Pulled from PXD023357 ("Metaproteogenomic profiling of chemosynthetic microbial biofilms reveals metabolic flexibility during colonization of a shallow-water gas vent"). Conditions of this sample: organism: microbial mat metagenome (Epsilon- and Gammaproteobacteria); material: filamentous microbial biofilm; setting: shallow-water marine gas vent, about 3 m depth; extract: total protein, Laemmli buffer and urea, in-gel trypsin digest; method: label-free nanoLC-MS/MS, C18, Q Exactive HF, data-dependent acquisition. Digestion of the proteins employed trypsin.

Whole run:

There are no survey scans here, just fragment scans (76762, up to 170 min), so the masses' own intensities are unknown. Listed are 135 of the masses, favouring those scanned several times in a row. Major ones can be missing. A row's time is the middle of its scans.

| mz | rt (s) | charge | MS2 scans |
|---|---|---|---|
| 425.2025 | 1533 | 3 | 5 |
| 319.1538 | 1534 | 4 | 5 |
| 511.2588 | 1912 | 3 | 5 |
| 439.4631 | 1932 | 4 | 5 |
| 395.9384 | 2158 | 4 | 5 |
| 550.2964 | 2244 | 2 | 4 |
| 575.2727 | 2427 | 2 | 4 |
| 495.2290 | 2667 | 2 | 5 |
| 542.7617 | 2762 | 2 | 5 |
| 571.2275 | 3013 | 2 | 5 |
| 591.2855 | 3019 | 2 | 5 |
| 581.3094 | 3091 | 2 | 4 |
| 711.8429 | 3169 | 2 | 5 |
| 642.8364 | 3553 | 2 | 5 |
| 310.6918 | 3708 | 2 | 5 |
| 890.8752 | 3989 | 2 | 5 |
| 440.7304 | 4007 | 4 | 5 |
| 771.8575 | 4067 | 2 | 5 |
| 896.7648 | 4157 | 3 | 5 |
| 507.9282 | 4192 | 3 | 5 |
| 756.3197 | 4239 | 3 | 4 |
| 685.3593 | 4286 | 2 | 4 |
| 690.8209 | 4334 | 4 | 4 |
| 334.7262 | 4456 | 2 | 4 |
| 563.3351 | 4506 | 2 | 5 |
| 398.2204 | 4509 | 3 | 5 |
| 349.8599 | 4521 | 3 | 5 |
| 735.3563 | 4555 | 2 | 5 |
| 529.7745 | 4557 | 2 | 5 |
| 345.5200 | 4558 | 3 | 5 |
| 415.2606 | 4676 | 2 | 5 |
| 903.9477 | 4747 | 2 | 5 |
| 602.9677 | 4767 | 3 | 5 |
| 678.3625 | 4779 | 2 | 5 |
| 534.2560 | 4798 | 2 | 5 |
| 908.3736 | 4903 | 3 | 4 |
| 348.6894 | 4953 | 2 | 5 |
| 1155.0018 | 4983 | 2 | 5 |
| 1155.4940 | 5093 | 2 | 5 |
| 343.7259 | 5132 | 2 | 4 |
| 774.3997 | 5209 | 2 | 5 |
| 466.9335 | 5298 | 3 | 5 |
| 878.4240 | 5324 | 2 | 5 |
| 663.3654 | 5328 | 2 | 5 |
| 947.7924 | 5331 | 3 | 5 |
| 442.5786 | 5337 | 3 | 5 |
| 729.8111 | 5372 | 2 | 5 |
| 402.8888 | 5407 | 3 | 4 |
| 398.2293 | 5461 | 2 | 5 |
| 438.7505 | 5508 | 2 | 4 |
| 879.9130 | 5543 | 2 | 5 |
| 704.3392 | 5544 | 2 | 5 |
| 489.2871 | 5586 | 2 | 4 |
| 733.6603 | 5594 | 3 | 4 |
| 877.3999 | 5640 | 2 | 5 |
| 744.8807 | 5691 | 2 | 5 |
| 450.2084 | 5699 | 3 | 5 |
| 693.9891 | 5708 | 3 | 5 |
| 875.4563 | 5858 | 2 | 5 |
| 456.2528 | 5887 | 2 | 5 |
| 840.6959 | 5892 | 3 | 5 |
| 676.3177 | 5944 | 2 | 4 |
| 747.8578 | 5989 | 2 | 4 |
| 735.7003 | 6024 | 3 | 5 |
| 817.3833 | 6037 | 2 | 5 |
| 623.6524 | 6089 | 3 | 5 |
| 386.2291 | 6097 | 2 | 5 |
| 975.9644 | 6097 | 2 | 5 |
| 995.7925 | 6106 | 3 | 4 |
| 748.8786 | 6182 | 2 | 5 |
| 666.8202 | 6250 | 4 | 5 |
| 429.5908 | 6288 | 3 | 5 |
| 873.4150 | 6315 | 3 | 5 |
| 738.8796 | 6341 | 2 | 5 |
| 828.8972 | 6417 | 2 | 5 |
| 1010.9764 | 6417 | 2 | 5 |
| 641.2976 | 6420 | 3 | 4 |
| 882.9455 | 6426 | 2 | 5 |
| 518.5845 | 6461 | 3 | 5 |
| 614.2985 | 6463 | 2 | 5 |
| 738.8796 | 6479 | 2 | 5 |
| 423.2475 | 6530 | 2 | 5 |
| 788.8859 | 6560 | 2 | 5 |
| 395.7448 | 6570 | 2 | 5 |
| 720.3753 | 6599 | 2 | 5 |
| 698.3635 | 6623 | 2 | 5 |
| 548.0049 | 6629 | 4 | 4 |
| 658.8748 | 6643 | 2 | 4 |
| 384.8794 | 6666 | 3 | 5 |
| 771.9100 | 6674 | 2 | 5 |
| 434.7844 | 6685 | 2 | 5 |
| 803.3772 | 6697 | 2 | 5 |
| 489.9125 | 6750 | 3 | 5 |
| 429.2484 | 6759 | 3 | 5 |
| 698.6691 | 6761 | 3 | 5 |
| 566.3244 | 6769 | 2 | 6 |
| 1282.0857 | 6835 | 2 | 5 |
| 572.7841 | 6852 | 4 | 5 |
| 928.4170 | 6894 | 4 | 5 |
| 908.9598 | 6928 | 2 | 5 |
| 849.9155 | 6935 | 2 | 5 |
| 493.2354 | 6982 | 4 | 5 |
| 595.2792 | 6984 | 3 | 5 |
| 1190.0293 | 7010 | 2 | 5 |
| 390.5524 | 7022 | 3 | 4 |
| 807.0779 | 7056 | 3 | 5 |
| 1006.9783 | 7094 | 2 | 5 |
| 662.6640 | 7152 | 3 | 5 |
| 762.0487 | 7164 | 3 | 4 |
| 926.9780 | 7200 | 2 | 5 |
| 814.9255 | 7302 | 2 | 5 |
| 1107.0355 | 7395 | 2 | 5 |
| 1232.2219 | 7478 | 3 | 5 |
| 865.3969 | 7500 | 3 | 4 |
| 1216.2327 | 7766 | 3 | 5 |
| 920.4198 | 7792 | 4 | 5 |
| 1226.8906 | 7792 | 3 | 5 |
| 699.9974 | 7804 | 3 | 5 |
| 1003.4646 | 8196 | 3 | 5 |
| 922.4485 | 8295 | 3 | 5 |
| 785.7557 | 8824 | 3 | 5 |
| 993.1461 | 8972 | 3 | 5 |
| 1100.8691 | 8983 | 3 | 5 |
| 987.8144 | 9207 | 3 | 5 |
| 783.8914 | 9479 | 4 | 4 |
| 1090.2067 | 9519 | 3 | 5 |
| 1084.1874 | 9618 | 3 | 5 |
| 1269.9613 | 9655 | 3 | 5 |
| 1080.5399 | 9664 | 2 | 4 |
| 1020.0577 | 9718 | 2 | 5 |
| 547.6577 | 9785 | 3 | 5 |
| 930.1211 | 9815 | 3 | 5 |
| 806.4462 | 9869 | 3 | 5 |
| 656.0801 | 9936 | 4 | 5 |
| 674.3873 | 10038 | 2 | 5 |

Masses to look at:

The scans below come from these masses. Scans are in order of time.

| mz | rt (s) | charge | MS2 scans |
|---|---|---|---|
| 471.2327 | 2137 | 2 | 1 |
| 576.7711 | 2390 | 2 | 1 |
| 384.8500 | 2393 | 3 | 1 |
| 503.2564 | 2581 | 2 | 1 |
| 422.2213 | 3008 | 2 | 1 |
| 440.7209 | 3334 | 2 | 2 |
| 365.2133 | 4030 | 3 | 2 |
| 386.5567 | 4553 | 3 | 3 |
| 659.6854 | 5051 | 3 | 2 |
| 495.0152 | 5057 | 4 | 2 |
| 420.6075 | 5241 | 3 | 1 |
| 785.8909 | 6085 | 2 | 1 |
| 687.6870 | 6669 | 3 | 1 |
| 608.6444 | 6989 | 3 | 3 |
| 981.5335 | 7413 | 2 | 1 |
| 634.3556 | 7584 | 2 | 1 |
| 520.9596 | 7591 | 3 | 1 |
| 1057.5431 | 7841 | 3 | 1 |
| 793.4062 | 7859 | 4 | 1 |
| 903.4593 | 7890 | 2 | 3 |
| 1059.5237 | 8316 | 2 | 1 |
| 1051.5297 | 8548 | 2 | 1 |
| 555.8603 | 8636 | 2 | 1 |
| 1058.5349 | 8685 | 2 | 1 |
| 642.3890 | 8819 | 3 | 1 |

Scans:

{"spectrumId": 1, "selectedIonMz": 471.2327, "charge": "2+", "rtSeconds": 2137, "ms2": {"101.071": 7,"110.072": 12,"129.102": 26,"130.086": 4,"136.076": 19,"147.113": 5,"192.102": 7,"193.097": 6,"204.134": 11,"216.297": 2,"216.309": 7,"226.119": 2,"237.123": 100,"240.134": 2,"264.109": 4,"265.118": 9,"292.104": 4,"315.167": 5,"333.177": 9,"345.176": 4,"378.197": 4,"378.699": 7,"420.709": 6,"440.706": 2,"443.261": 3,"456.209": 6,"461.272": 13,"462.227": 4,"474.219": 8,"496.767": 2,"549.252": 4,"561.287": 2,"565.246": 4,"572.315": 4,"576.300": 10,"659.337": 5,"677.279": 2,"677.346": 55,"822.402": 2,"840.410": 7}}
What each peak is:
129.102 y(1)-H2O
130.086 y(1)-NH3
136.076 immonium Y
147.113 y(1)
204.134 y(2)
237.123 a(2)
265.118 b(2)
315.167 y(3)-H2O
333.177 y(3)
345.176 internal TN[Deamidated]K
420.709 y(7)(2+)
443.261 y(4)-H2O
461.272 y(4)
462.227 prec-H2O(2+)
474.219 internal TN[Deamidated]KE
576.300 y(5)
659.337 y(6)-H2O
677.346 y(6)
822.402 y(7)-H2O
840.410 y(7)
Candidates, best first:
1) TYTN[Deamidated]KEGK (confidence 0.99)

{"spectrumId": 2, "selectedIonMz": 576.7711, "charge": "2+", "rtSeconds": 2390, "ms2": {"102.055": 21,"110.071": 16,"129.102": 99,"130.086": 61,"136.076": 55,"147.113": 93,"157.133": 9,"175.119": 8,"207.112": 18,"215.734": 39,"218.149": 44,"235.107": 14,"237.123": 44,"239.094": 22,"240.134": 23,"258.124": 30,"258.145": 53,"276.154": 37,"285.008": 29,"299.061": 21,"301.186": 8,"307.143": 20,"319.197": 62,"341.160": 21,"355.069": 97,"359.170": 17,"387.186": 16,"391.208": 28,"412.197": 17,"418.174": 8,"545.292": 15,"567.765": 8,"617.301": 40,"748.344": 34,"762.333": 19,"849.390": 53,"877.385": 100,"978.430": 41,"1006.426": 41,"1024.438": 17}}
What each peak is:
102.055 immonium E
129.102 y(1)-H2O
130.086 y(1)-NH3
136.076 immonium Y
147.113 y(1)
207.112 a(2)
235.107 b(2)
258.145 y(2)-H2O
276.154 y(2)
387.186 y(3)-H2O
391.208 b(3)
567.765 prec-H2O(2+)
617.301 b(5)
748.344 b(6)
762.333 y(6)
849.390 a(7)
877.385 b(7)
978.430 a(8)
1006.426 b(8)
Candidates, best first:
1) YARPEMEEK (confidence 0.99)

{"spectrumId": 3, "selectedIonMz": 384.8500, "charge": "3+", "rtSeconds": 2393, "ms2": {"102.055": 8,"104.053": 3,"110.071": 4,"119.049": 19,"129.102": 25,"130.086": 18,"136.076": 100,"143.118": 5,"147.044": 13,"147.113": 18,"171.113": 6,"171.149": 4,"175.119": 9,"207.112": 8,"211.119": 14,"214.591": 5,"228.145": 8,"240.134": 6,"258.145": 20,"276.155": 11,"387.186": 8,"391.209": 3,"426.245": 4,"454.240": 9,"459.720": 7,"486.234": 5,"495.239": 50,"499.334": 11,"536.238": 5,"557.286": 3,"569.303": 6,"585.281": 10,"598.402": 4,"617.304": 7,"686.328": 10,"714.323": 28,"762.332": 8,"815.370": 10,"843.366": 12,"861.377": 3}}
The same neutral mass as scan 2, in a different charge state and at about the same time. Shared peaks include that scan's b(3), b(5), y(1), y(2) and y(6).
What each peak is:
102.055 immonium E
104.053 immonium M
129.102 y(1)-H2O
130.086 y(1)-NH3
136.076 immonium Y
147.113 y(1)
207.112 a(2)
228.145 internal AR
258.145 y(2)-H2O
276.155 y(2)
387.186 y(3)-H2O
391.209 b(3)
454.240 internal ARPE
459.720 y(7)(2+)
486.234 y(8)-H2O(2+)
495.239 y(8)(2+)
536.238 y(4)
617.304 b(5)
762.332 y(6)
Candidates, best first:
1) YARPEMEEK (confidence 0.99)

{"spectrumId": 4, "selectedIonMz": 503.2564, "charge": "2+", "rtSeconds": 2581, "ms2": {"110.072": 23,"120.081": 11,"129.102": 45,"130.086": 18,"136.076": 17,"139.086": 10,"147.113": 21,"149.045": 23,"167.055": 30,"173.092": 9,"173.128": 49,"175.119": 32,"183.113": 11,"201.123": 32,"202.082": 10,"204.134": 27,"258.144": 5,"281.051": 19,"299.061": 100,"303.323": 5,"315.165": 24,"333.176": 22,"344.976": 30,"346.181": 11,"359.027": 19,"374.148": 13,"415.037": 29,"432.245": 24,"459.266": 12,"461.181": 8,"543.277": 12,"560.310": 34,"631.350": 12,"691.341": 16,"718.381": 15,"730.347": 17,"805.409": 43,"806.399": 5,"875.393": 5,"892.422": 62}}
What each peak is:
129.102 y(1)-H2O
130.086 y(1)-NH3
147.113 y(1)
173.128 a(2)
183.113 b(2)-H2O
201.123 b(2)
202.082 internal SN
204.134 y(2)
315.165 b(3)
333.176 y(3)
346.181 y(6)(2+)
374.148 internal NMQ
432.245 y(4)
461.181 internal SNMQ
543.277 y(5)-NH3
560.310 y(5)
691.341 y(6)
875.393 y(8)-NH3
892.422 y(8)
Candidates, best first:
1) ISNMQVEGK (confidence 0.99)

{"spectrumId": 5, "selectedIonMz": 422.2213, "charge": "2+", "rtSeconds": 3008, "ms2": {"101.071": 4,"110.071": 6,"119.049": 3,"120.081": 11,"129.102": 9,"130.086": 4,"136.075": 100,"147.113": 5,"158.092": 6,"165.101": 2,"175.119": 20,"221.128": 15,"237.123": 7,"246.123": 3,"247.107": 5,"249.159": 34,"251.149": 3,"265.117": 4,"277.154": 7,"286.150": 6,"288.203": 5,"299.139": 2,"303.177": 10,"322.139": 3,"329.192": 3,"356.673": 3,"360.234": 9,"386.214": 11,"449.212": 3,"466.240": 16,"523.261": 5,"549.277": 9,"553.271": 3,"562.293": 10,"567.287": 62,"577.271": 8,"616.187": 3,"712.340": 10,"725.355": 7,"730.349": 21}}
What each peak is:
136.075 immonium Y
158.092 y(1)-NH3
175.119 y(1)
237.123 internal YT-CO
247.107 internal YT-H2O
249.159 a(2)
265.117 internal YT
277.154 b(2)
286.150 y(3)-NH3
303.177 y(3)
322.139 internal TYG
356.673 y(6)-H2O(2+)
449.212 y(4)-NH3
466.240 y(4)
549.277 y(5)-H2O
567.287 y(5)
712.340 y(6)-H2O
730.349 y(6)
Candidates, best first:
1) LYTYGAR (confidence 0.90)

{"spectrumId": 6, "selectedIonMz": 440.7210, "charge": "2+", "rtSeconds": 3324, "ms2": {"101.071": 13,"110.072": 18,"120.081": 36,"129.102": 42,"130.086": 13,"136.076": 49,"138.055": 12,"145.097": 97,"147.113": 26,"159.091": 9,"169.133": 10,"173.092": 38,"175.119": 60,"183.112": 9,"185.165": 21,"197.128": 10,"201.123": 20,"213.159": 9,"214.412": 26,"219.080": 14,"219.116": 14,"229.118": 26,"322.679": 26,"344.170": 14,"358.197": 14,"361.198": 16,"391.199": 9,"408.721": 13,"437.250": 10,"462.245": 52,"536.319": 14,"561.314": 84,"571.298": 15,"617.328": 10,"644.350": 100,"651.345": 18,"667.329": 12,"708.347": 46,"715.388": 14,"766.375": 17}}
What each peak is:
145.097 a(2)
159.091 immonium W
173.092 b(2)
175.119 y(1)
344.170 y(2)-NH3
361.198 y(2)
408.721 prec-CH4SO(2+)
462.245 y(3)
561.314 y(4)
644.350 y(5)-CH4SO
708.347 y(5)
715.388 y(6)-CH4SO
Candidates, best first:
1) TAM[Oxidation]VTWR (confidence 0.99)

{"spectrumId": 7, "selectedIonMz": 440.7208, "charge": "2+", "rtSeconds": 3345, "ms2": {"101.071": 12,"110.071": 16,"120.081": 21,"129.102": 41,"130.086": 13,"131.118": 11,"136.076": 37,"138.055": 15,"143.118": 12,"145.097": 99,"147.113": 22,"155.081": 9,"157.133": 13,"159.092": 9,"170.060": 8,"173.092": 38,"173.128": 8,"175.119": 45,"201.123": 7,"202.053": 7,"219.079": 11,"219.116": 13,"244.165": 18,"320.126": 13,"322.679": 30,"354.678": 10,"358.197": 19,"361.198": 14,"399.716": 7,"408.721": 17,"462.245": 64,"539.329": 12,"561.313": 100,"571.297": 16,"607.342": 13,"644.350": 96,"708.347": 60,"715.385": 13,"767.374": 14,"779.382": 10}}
The same precursor as scan 6 and at about the same time. The peaks in common include that scan's b(2), y(1), y(2), y(3), y(4) and y(5).
What each peak is:
145.097 a(2)
155.081 b(2)-H2O
159.092 immonium W
173.092 b(2)
173.128 internal VT-CO
175.119 y(1)
201.123 internal VT
219.079 internal AM[Oxidation]
320.126 b(3)
322.679 y(5)-CH4SO(2+)
354.678 y(5)(2+)
361.198 y(2)
408.721 prec-CH4SO(2+)
462.245 y(3)
561.313 y(4)
644.350 y(5)-CH4SO
708.347 y(5)
715.385 y(6)-CH4SO
779.382 y(6)
Candidates, best first:
1) TAM[Oxidation]VTWR (confidence 0.99)

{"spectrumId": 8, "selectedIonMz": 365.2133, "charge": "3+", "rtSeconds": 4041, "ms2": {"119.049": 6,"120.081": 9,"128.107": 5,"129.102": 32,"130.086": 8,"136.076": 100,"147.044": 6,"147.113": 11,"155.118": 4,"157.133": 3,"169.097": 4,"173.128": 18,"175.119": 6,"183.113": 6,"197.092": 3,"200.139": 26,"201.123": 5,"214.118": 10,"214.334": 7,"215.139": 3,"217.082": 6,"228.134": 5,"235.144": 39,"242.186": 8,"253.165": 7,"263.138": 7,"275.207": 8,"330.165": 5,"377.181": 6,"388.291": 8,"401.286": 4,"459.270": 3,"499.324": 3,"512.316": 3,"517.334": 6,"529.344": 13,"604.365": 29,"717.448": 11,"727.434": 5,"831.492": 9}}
What each peak is:
129.102 y(1)-H2O
130.086 y(1)-NH3
136.076 immonium Y
147.113 y(1)
173.128 internal LS-CO
183.113 internal LS-H2O
200.139 internal NL-CO
201.123 internal LS
214.118 internal VN
217.082 internal SE
228.134 internal NL
235.144 a(2)
242.186 internal LK
263.138 b(2)
275.207 y(2)
330.165 internal LSE
377.181 b(3)
388.291 y(3)
499.324 y(4)-H2O
517.334 y(4)
604.365 y(5)
717.448 y(6)
831.492 y(7)
Candidates, best first:
1) YVNLSELKK (confidence 0.99)

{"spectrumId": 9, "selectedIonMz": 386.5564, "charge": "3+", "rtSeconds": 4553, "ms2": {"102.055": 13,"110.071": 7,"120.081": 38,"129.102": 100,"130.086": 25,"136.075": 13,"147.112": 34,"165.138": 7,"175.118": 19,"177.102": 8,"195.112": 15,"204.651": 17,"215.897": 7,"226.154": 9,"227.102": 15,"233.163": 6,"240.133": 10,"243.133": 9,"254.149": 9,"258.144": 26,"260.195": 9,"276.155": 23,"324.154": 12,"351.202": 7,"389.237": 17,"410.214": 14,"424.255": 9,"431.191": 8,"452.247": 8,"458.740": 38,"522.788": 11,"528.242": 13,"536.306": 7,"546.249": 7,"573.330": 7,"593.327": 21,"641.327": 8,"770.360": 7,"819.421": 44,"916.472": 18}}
What each peak is:
102.055 immonium E
120.081 immonium F
129.102 y(1)-H2O
130.086 y(1)-NH3
147.112 y(1)
195.112 internal PP
226.154 internal KP
227.102 internal PE
243.133 internal LE
258.144 y(2)-H2O
276.155 y(2)
324.154 internal PPE
389.237 y(3)
410.214 y(7)(2+)
431.191 internal PEGF
452.247 internal KPPE
458.740 y(8)(2+)
522.788 y(9)(2+)
528.242 internal PPEGF
536.306 y(4)
593.327 y(5)
641.327 internal PPEGFL
819.421 y(7)
916.472 y(8)
Candidates, best first:
1) IKPPEGFLEK (confidence 0.99)

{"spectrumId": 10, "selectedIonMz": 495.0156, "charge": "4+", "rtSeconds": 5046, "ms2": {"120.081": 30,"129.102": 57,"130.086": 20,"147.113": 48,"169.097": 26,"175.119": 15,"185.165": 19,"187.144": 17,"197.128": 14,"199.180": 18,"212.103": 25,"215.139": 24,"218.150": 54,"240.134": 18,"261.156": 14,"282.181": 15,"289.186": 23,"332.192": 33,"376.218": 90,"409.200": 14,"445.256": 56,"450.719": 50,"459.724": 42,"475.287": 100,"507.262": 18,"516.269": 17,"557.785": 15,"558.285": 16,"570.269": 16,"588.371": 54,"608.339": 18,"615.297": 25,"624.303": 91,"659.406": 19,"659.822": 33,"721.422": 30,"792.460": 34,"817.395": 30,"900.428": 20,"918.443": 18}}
What each peak is:
129.102 y(1)-H2O
130.086 y(1)-NH3
147.113 y(1)
215.139 a(2)
218.150 y(2)
289.186 y(3)
376.218 y(4)
409.200 b(7)(2+)
450.719 b(8)-H2O(2+)
459.724 b(8)(2+)
475.287 y(5)
507.262 b(9)-H2O(2+)
516.269 b(9)(2+)
557.785 b(10)-H2O(2+)
558.285 b(10)-H2O(2+) isotope
588.371 y(6)
615.297 b(11)-H2O(2+)
624.303 b(11)(2+)
659.406 y(7)
659.822 b(12)(2+)
817.395 b(7)
900.428 b(8)-H2O
918.443 b(8)
Candidates, best first:
1) LESHHNVTITDAALVSAAK (confidence 0.99)

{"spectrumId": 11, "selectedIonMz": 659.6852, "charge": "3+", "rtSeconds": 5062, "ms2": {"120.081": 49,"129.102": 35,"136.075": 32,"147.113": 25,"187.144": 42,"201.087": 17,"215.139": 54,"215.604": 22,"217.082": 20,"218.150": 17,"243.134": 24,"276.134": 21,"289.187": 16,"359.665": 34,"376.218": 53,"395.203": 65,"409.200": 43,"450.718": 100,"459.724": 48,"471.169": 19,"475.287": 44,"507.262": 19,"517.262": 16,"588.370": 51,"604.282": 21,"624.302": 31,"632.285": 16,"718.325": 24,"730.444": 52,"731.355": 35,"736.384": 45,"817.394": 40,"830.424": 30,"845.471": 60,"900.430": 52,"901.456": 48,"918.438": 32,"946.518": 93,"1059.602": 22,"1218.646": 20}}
The same neutral mass as scan 10, at another charge and at about the same time. Recurring here: that scan's b(8)(2+), b(11)(2+), y(1), y(2), y(3), y(4), y(5) and y(6).
What each peak is:
129.102 y(1)-H2O
147.113 y(1)
215.139 a(2)
217.082 internal ES
218.150 y(2)
243.134 b(2)
289.187 y(3)
359.665 b(6)(2+)
376.218 y(4)
409.200 b(7)(2+)
450.718 b(8)-H2O(2+)
459.724 b(8)(2+)
475.287 y(5)
507.262 b(9)-H2O(2+)
588.370 y(6)
604.282 b(5)
624.302 b(11)(2+)
718.325 b(6)
730.444 y(8)
817.394 b(7)
845.471 y(9)
900.430 b(8)-H2O
918.438 b(8)
946.518 y(10)
1059.602 y(11)
Candidates, best first:
1) LESHHNVTITDAALVSAAK (confidence 0.99)

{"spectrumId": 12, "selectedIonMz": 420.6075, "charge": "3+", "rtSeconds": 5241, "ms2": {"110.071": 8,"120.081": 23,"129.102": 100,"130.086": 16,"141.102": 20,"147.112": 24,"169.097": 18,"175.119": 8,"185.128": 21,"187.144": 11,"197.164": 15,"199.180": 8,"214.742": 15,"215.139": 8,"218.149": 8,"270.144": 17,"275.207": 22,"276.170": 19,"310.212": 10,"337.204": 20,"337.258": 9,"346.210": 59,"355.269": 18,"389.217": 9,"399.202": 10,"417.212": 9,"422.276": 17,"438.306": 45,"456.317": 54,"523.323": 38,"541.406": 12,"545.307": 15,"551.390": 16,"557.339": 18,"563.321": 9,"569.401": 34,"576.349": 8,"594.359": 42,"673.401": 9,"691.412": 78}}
What each peak is:
120.081 immonium F
129.102 y(1)-H2O
130.086 y(1)-NH3
141.102 internal PA-CO
147.112 y(1)
169.097 internal PA
187.144 internal IT-CO
215.139 internal IT
270.144 internal PAT
275.207 y(2)
276.170 internal FK
337.204 y(6)-H2O(2+)
337.258 b(3)-H2O
346.210 y(6)(2+)
355.269 b(3)
417.212 internal PATF
422.276 y(3)
438.306 b(4)-H2O
456.317 b(4)
523.323 y(4)
541.406 a(5)
545.307 internal PATFK
551.390 b(5)-H2O
569.401 b(5)
576.349 y(5)-H2O
594.359 y(5)
673.401 y(6)-H2O
691.412 y(6)
Candidates, best first:
1) KLITIPATFKK (confidence 0.75)
2) KLLTIPATFKK (confidence 0.25)
I/L variants: identical fragment masses.

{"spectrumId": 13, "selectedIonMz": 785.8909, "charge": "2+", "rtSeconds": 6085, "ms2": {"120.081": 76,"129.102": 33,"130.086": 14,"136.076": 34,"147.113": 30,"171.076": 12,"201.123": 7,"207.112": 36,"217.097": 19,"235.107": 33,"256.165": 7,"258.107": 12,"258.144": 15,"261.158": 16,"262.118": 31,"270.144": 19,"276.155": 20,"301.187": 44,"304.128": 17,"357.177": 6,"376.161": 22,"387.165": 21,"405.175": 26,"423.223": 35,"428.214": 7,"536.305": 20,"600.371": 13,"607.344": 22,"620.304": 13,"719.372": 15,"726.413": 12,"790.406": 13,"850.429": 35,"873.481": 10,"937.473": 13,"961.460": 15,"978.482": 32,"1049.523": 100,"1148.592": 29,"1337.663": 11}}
What each peak is:
120.081 immonium F
129.102 y(1)-H2O
130.086 y(1)-NH3
147.113 y(1)
201.123 internal TV
207.112 a(2)
217.097 b(2)-H2O
235.107 b(2)
258.144 y(2)-H2O
261.158 internal LF
276.155 y(2)
304.128 b(3)-H2O
405.175 b(4)-H2O
423.223 y(3)
428.214 internal NEAL
536.305 y(4)
607.344 y(5)
850.429 y(7)
961.460 y(8)-NH3
978.482 y(8)
1049.523 y(9)
1148.592 y(10)
Candidates, best first:
1) FSSTVAQNEALFEK (confidence 0.99)

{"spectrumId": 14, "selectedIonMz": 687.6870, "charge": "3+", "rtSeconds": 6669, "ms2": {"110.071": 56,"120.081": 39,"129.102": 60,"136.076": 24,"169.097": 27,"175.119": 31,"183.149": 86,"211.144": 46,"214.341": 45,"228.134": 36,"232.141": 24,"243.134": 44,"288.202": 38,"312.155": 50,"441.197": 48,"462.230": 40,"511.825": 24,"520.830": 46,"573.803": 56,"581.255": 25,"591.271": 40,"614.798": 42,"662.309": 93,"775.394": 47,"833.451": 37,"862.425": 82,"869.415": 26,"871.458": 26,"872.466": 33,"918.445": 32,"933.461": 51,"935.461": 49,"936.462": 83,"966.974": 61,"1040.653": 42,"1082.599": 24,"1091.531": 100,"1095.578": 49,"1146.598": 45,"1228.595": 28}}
What each peak is:
110.071 immonium H
120.081 immonium F
175.119 y(1)
288.202 y(2)
312.155 internal PVD
614.798 b(12)(2+)
833.451 b(7)
918.445 y(17)(2+)
935.461 b(18)-NH3(2+)
966.974 y(18)(2+)
1091.531 y(11)
1228.595 b(12)
Candidates, best first:
1) KPVDFVFHGGSGSSLEEIR (confidence 0.90)

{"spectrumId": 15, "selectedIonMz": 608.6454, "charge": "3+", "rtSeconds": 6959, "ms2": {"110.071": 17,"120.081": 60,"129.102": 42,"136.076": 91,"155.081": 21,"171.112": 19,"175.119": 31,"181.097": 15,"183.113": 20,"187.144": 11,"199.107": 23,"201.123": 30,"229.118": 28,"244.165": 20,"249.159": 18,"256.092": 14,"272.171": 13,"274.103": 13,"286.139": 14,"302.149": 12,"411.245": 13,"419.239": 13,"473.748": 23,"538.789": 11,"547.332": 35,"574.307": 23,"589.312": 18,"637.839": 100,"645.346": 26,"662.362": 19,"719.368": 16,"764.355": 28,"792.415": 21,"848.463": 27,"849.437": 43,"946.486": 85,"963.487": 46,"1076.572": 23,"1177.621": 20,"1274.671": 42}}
What each peak is:
120.081 immonium F
136.076 immonium Y
171.112 internal PT-CO
175.119 y(1)
181.097 internal PT-H2O
199.107 internal PT
201.123 a(2)
229.118 b(2)
256.092 internal N[Deamidated]GT-H2O
272.171 y(2)
274.103 internal N[Deamidated]GT
286.139 b(3)
419.239 y(3)
538.789 y(9)(2+)
547.332 y(4)
589.312 y(10)(2+)
637.839 y(11)(2+)
662.362 y(5)
719.368 y(12)(2+)
848.463 y(7)
963.487 y(8)
1076.572 y(9)
1177.621 y(10)
1274.671 y(11)
Candidates, best first:
1) LN[Deamidated]GTYPTIDSVDKFPR (confidence 0.90)

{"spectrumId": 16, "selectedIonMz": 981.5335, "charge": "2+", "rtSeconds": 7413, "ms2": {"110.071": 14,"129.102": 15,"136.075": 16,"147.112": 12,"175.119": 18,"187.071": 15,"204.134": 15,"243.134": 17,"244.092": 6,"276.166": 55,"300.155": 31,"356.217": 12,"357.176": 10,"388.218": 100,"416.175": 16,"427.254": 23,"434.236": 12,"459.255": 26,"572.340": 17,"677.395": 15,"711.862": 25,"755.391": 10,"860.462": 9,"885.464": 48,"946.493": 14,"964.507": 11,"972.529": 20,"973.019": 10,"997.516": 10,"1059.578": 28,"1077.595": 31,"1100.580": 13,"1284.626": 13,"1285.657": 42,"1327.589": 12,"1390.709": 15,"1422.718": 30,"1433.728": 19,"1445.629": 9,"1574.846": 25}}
What each peak is: none
Candidates, best first: no confident match

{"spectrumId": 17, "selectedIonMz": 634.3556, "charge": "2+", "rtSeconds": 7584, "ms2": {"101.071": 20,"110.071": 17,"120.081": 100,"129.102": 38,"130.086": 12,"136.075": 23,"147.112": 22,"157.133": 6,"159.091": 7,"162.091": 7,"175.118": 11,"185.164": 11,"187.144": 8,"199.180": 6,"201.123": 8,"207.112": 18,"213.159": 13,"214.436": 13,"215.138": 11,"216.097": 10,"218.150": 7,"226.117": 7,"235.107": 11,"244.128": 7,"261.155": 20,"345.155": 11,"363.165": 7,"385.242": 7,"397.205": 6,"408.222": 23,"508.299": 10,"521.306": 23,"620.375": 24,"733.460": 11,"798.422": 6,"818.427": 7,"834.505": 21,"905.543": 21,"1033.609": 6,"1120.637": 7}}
What each peak is:
101.071 immonium Q
120.081 immonium F
129.102 y(1)-H2O
130.086 y(1)-NH3
147.112 y(1)
185.164 internal IV-CO
187.144 internal TI-CO
207.112 a(2)
213.159 internal IV
215.138 internal TI
216.097 internal SQ
235.107 b(2)
244.128 y(2)-NH3
261.155 y(2)
345.155 b(3)-H2O
363.165 b(3)
385.242 internal ATIV
408.222 y(3)
508.299 y(9)-H2O(2+)
521.306 y(4)
620.375 y(5)
733.460 y(6)
834.505 y(7)
905.543 y(8)
1033.609 y(9)
1120.637 y(10)
Candidates, best first:
1) FSQATIVLFNK (confidence 0.99)

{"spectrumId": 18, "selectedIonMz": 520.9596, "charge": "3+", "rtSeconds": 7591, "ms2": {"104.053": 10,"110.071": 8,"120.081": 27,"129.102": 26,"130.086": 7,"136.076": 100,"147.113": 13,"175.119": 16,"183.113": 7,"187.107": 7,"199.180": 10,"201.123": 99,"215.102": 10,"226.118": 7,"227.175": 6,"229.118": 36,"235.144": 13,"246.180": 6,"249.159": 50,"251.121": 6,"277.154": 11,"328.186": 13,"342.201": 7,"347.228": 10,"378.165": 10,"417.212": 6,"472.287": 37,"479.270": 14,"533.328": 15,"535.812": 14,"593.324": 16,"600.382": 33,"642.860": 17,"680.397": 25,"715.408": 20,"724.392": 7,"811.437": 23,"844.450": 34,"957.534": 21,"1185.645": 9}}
What each peak is:
136.076 immonium Y
175.119 y(1)
183.113 internal SI-H2O
187.107 internal VD-CO
199.180 internal IL-CO
201.123 internal SI
215.102 internal VD
227.175 internal IL
229.118 internal DI
249.159 a(2)
277.154 b(2)
328.186 internal VDI
342.201 internal DIL
378.165 internal YVD
472.287 y(4)
479.270 y(8)(2+)
535.812 y(9)(2+)
593.324 y(10)(2+)
600.382 y(5)
642.860 y(11)(2+)
715.408 y(6)
724.392 y(12)(2+)
844.450 y(7)
957.534 y(8)
1185.645 y(10)
Candidates, best first:
1) LYVDILEDKPSIR (confidence 0.99)

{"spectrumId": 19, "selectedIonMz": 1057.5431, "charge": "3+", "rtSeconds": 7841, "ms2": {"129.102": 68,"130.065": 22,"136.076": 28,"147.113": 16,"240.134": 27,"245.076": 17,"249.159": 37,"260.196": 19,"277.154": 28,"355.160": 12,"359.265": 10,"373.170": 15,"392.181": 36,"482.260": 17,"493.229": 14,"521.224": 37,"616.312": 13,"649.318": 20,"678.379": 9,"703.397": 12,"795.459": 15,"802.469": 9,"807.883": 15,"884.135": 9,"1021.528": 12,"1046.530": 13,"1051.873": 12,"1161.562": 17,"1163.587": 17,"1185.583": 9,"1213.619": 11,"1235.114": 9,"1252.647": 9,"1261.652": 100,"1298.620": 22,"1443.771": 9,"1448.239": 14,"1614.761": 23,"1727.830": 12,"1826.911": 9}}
What each peak is:
129.102 y(1)-H2O
136.076 immonium Y
147.113 y(1)
249.159 a(2)
260.196 y(2)
277.154 b(2)
359.265 y(3)
392.181 b(3)
616.312 b(11)(2+)
703.397 y(6)
802.469 y(7)
1051.873 prec-NH3(3+)
1443.771 b(13)
1727.830 y(15)
1826.911 y(16)
Candidates, best first:
1) YIDDKPVAIDTIVVSTQHDEEVSQEVLK (confidence 0.90)

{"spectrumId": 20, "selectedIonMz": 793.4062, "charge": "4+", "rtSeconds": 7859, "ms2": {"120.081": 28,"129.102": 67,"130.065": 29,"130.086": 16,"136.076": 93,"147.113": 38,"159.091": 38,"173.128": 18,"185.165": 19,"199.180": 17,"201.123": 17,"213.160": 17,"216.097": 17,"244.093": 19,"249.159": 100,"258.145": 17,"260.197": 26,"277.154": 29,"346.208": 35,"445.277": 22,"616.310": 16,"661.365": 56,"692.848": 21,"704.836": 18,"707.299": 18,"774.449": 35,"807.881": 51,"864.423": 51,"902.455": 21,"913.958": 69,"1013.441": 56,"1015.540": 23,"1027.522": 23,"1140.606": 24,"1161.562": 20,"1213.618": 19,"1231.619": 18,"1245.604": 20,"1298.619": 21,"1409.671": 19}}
Same neutral mass as scan 19, in a different charge state and at about the same time. Shared peaks include that scan's b(2), b(11)(2+), y(1) and y(2).
What each peak is:
129.102 y(1)-H2O
130.086 y(1)-NH3
136.076 immonium Y
147.113 y(1)
185.165 internal IV-CO
213.160 internal IV
216.097 internal SQ
249.159 a(2)
260.197 y(2)
277.154 b(2)
616.310 b(11)(2+)
864.423 y(15)(2+)
902.455 b(8)
913.958 y(16)(2+)
1015.540 b(9)
1213.618 b(11)-H2O
1231.619 b(11)
Candidates, best first:
1) YIDDKPVAIDTIVVSTQHDEEVSQEVLK (confidence 0.90)

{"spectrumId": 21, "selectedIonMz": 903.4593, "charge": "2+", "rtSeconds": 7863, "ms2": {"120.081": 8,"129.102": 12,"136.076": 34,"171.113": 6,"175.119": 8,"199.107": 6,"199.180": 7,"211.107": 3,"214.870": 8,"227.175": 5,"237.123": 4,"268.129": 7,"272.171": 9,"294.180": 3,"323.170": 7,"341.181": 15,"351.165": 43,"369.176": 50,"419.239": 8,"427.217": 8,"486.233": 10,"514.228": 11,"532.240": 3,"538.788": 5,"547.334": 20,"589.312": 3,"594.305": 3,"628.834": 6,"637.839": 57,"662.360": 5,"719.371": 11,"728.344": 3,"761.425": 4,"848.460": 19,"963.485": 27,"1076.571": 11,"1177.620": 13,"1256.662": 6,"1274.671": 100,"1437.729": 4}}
Against scan 15, the neutral mass is about 18.01 Da lighter. The peaks in common include scan 15's y(8), y(9), y(9)(2+), y(10), y(10)(2+), y(11), y(11)(2+) and y(12)(2+). Moved by the same mass: that scan's b(2) to 211.107, b(3) to 268.129.
What each peak is:
120.081 immonium F
136.076 immonium Y
171.113 internal PT-CO
175.119 y(1)
199.107 internal PT
211.107 b(2)
268.129 b(3)
272.171 y(2)
341.181 a(4)
351.165 b(4)-H2O
369.176 b(4)
419.239 y(3)
427.217 internal PTID
514.228 b(5)-H2O
532.240 b(5)
538.788 y(9)(2+)
547.334 y(4)
589.312 y(10)(2+)
628.834 y(11)-H2O(2+)
637.839 y(11)(2+)
662.360 y(5)
719.371 y(12)(2+)
761.425 y(6)
848.460 y(7)
963.485 y(8)
1076.571 y(9)
1177.620 y(10)
1256.662 y(11)-H2O
1274.671 y(11)
1437.729 y(12)
Candidates, best first:
1) LN[Ammonia-loss]GTYPTIDSVDKFPR (confidence 0.70)

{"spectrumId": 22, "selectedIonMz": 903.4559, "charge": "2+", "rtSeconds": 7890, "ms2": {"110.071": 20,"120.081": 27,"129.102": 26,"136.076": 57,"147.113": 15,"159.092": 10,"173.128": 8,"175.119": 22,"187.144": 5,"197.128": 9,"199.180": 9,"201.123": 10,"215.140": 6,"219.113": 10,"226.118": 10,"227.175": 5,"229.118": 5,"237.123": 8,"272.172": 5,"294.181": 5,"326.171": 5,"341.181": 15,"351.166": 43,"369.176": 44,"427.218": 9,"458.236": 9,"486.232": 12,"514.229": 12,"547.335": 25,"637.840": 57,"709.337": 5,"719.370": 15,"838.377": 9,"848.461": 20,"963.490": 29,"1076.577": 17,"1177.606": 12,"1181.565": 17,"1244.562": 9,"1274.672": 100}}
Relative to scan 15, this peptide measures about 18.02 Da lighter. Recurring here: that scan's y(2), y(4), y(7), y(8), y(9), y(11), y(11)(2+) and y(12)(2+).
What each peak is:
120.081 immonium F
136.076 immonium Y
175.119 y(1)
187.144 internal TI-CO
197.128 internal TI-H2O
201.123 internal ID-CO
215.140 internal TI
229.118 internal ID
272.172 y(2)
341.181 a(4)
351.166 b(4)-H2O
369.176 b(4)
427.218 internal PTID
514.229 b(5)-H2O
547.335 y(4)
637.840 y(11)(2+)
719.370 y(12)(2+)
848.461 y(7)
963.490 y(8)
1076.577 y(9)
1274.672 y(11)
Candidates, best first:
1) LN[Ammonia-loss]GTYPTIDSVDKFPR (confidence 0.70)

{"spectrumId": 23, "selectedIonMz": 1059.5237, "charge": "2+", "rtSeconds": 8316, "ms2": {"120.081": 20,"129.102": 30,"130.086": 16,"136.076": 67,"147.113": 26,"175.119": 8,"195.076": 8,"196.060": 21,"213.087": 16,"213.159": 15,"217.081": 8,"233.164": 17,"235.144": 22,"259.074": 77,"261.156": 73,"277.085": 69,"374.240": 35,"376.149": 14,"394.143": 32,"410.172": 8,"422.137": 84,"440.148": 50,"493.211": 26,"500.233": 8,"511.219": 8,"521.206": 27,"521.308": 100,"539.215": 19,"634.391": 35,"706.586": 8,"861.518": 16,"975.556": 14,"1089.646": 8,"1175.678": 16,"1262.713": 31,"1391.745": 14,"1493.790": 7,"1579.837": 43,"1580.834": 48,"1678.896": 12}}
What each peak is:
120.081 immonium F
129.102 y(1)-H2O
130.086 y(1)-NH3
136.076 immonium Y
147.113 y(1)
213.087 b(2)-CH4SO
217.081 internal ES
259.074 b(2)-H2O
261.156 y(2)
277.085 b(2)
374.240 y(3)
376.149 b(3)-CH4SO
410.172 internal M[Oxidation]YV
422.137 b(3)-H2O
440.148 b(3)
511.219 a(4)
521.206 b(4)-H2O
521.308 y(4)
539.215 b(4)
634.391 y(5)
861.518 y(7)
975.556 y(8)
1175.678 y(10)
1262.713 y(11)
1391.745 y(12)
1579.837 y(14)
1580.834 y(14) isotope
1678.896 y(15)
Candidates, best first:
1) EM[Oxidation]YVSTESSLNNIIFLNK (confidence 0.99)

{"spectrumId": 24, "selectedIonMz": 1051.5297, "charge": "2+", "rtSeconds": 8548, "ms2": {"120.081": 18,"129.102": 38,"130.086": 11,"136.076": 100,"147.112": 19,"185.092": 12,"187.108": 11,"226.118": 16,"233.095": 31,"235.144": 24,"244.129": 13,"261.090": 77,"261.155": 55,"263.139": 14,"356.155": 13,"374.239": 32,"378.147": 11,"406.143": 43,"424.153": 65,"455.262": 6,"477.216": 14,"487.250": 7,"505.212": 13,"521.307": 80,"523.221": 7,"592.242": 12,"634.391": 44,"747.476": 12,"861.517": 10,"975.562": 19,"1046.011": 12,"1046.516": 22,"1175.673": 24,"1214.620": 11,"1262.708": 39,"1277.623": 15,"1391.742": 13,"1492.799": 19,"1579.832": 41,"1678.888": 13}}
Relative to scan 23, this peptide measures about 15.99 Da lighter. Shared peaks include scan 23's y(5), y(7), y(8), y(10), y(11), y(12), y(14) and y(15). Moved by the same mass: scan 23's b(2) to 261.090, b(3) to 424.153, b(4) to 523.221.
What each peak is:
120.081 immonium F
129.102 y(1)-H2O
130.086 y(1)-NH3
136.076 immonium Y
147.112 y(1)
187.108 internal VS
233.095 a(2)
235.144 internal YV-CO
244.129 y(2)-NH3
261.090 b(2)
261.155 y(2)
263.139 internal YV
374.239 y(3)
406.143 b(3)-H2O
424.153 b(3)
455.262 internal LNNI
505.212 b(4)-H2O
521.307 y(4)
523.221 b(4)
592.242 b(5)-H2O
634.391 y(5)
747.476 y(6)
861.517 y(7)
975.562 y(8)
1175.673 y(10)
1262.708 y(11)
1391.742 y(12)
1492.799 y(13)
1579.832 y(14)
1678.888 y(15)
Candidates, best first:
1) EMYVSTESSLNNIIFLNK (confidence 0.99)

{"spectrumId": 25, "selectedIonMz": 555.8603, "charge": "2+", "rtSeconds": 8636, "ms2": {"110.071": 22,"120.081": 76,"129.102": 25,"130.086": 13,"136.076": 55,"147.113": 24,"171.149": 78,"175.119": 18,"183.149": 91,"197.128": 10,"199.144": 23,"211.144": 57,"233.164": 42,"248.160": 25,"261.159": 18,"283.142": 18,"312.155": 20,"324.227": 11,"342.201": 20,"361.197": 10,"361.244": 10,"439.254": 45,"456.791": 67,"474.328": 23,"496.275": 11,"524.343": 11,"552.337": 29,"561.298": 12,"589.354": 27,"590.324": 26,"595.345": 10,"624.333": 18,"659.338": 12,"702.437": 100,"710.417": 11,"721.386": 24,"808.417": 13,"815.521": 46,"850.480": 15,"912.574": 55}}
What each peak is:
129.102 y(1)-H2O
130.086 y(1)-NH3
147.113 y(1)
171.149 a(2)
183.149 internal PL-CO
197.128 internal VP
199.144 b(2)
211.144 internal PL
248.160 y(2)
324.227 internal PLI
342.201 internal LID
361.244 y(3)
439.254 internal PLID
456.791 y(8)(2+)
474.328 y(4)
552.337 internal PLIDI
589.354 y(5)
702.437 y(6)
815.521 y(7)
912.574 y(8)
Candidates, best first:
1) VVPLIDIITK (confidence 0.99)

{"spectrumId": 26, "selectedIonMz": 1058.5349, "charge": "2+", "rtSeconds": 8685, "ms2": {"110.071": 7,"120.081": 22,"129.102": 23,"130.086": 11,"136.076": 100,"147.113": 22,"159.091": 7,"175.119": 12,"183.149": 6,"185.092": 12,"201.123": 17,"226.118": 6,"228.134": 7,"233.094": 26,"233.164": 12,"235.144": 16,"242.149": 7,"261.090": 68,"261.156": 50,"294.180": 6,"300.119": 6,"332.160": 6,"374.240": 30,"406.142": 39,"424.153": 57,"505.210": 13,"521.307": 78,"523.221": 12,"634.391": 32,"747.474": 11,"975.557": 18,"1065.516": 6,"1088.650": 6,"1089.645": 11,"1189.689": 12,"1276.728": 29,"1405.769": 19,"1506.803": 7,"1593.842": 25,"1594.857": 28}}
What each peak is: none
Candidates, best first: no peptide assigned

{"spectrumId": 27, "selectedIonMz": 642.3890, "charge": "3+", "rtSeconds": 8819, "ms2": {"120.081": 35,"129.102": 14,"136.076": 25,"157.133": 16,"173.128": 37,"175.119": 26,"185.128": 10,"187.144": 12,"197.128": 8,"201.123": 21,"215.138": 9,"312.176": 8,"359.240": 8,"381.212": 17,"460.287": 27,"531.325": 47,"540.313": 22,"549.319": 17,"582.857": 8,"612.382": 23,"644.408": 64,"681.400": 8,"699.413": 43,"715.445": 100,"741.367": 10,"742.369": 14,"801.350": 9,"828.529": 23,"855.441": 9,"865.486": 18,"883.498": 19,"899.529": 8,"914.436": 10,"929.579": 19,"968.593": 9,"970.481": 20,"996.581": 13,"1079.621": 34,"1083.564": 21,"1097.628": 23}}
What each peak is:
157.133 internal IA-CO
173.128 internal LS-CO
175.119 y(1)
185.128 internal IA
187.144 internal TL-CO
197.128 internal TL-H2O
201.123 internal LS
215.138 internal TL
359.240 y(3)
460.287 y(4)
531.325 y(5)
540.313 b(10)-H2O(2+)
549.319 b(10)(2+)
612.382 b(5)
644.408 y(6)
681.400 b(6)-H2O
699.413 b(6)
715.445 y(7)
828.529 y(8)
865.486 b(8)-H2O
883.498 b(8)
929.579 y(9)
968.593 a(9)
996.581 b(9)
1079.621 b(10)-H2O
1097.628 b(10)
Candidates, best first:
1) RIQTLSPSLTIAIATLAR (confidence 0.99)

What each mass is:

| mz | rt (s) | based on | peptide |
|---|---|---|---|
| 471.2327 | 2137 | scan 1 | TYTN[Deamidated]KEGK |
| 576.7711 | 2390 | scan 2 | YARPEMEEK |
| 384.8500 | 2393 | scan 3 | YARPEMEEK |
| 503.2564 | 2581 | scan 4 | ISNMQVEGK |
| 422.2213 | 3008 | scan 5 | LYTYGAR |
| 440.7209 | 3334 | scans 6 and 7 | TAM[Oxidation]VTWR |
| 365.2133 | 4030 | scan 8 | YVNLSELKK |
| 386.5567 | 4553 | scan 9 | IKPPEGFLEK |
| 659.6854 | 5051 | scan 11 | LESHHNVTITDAALVSAAK |
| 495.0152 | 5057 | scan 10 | LESHHNVTITDAALVSAAK |
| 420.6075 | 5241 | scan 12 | KLITIPATFKK (I or L uncertain) |
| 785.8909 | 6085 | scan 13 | FSSTVAQNEALFEK |
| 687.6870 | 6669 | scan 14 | KPVDFVFHGGSGSSLEEIR |
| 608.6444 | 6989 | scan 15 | LN[Deamidated]GTYPTIDSVDKFPR |
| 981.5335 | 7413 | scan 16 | no label |
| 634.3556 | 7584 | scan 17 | FSQATIVLFNK |
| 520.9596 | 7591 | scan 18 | LYVDILEDKPSIR |
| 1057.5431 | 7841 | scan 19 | YIDDKPVAIDTIVVSTQHDEEVSQEVLK |
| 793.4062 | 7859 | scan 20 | YIDDKPVAIDTIVVSTQHDEEVSQEVLK |
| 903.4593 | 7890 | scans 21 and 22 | LN[Ammonia-loss]GTYPTIDSVDKFPR (uncertain) |
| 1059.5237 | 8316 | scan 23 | EM[Oxidation]YVSTESSLNNIIFLNK |
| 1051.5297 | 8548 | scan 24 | EMYVSTESSLNNIIFLNK |
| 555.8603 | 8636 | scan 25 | VVPLIDIITK |
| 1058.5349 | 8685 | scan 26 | no label |
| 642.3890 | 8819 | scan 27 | RIQTLSPSLTIAIATLAR |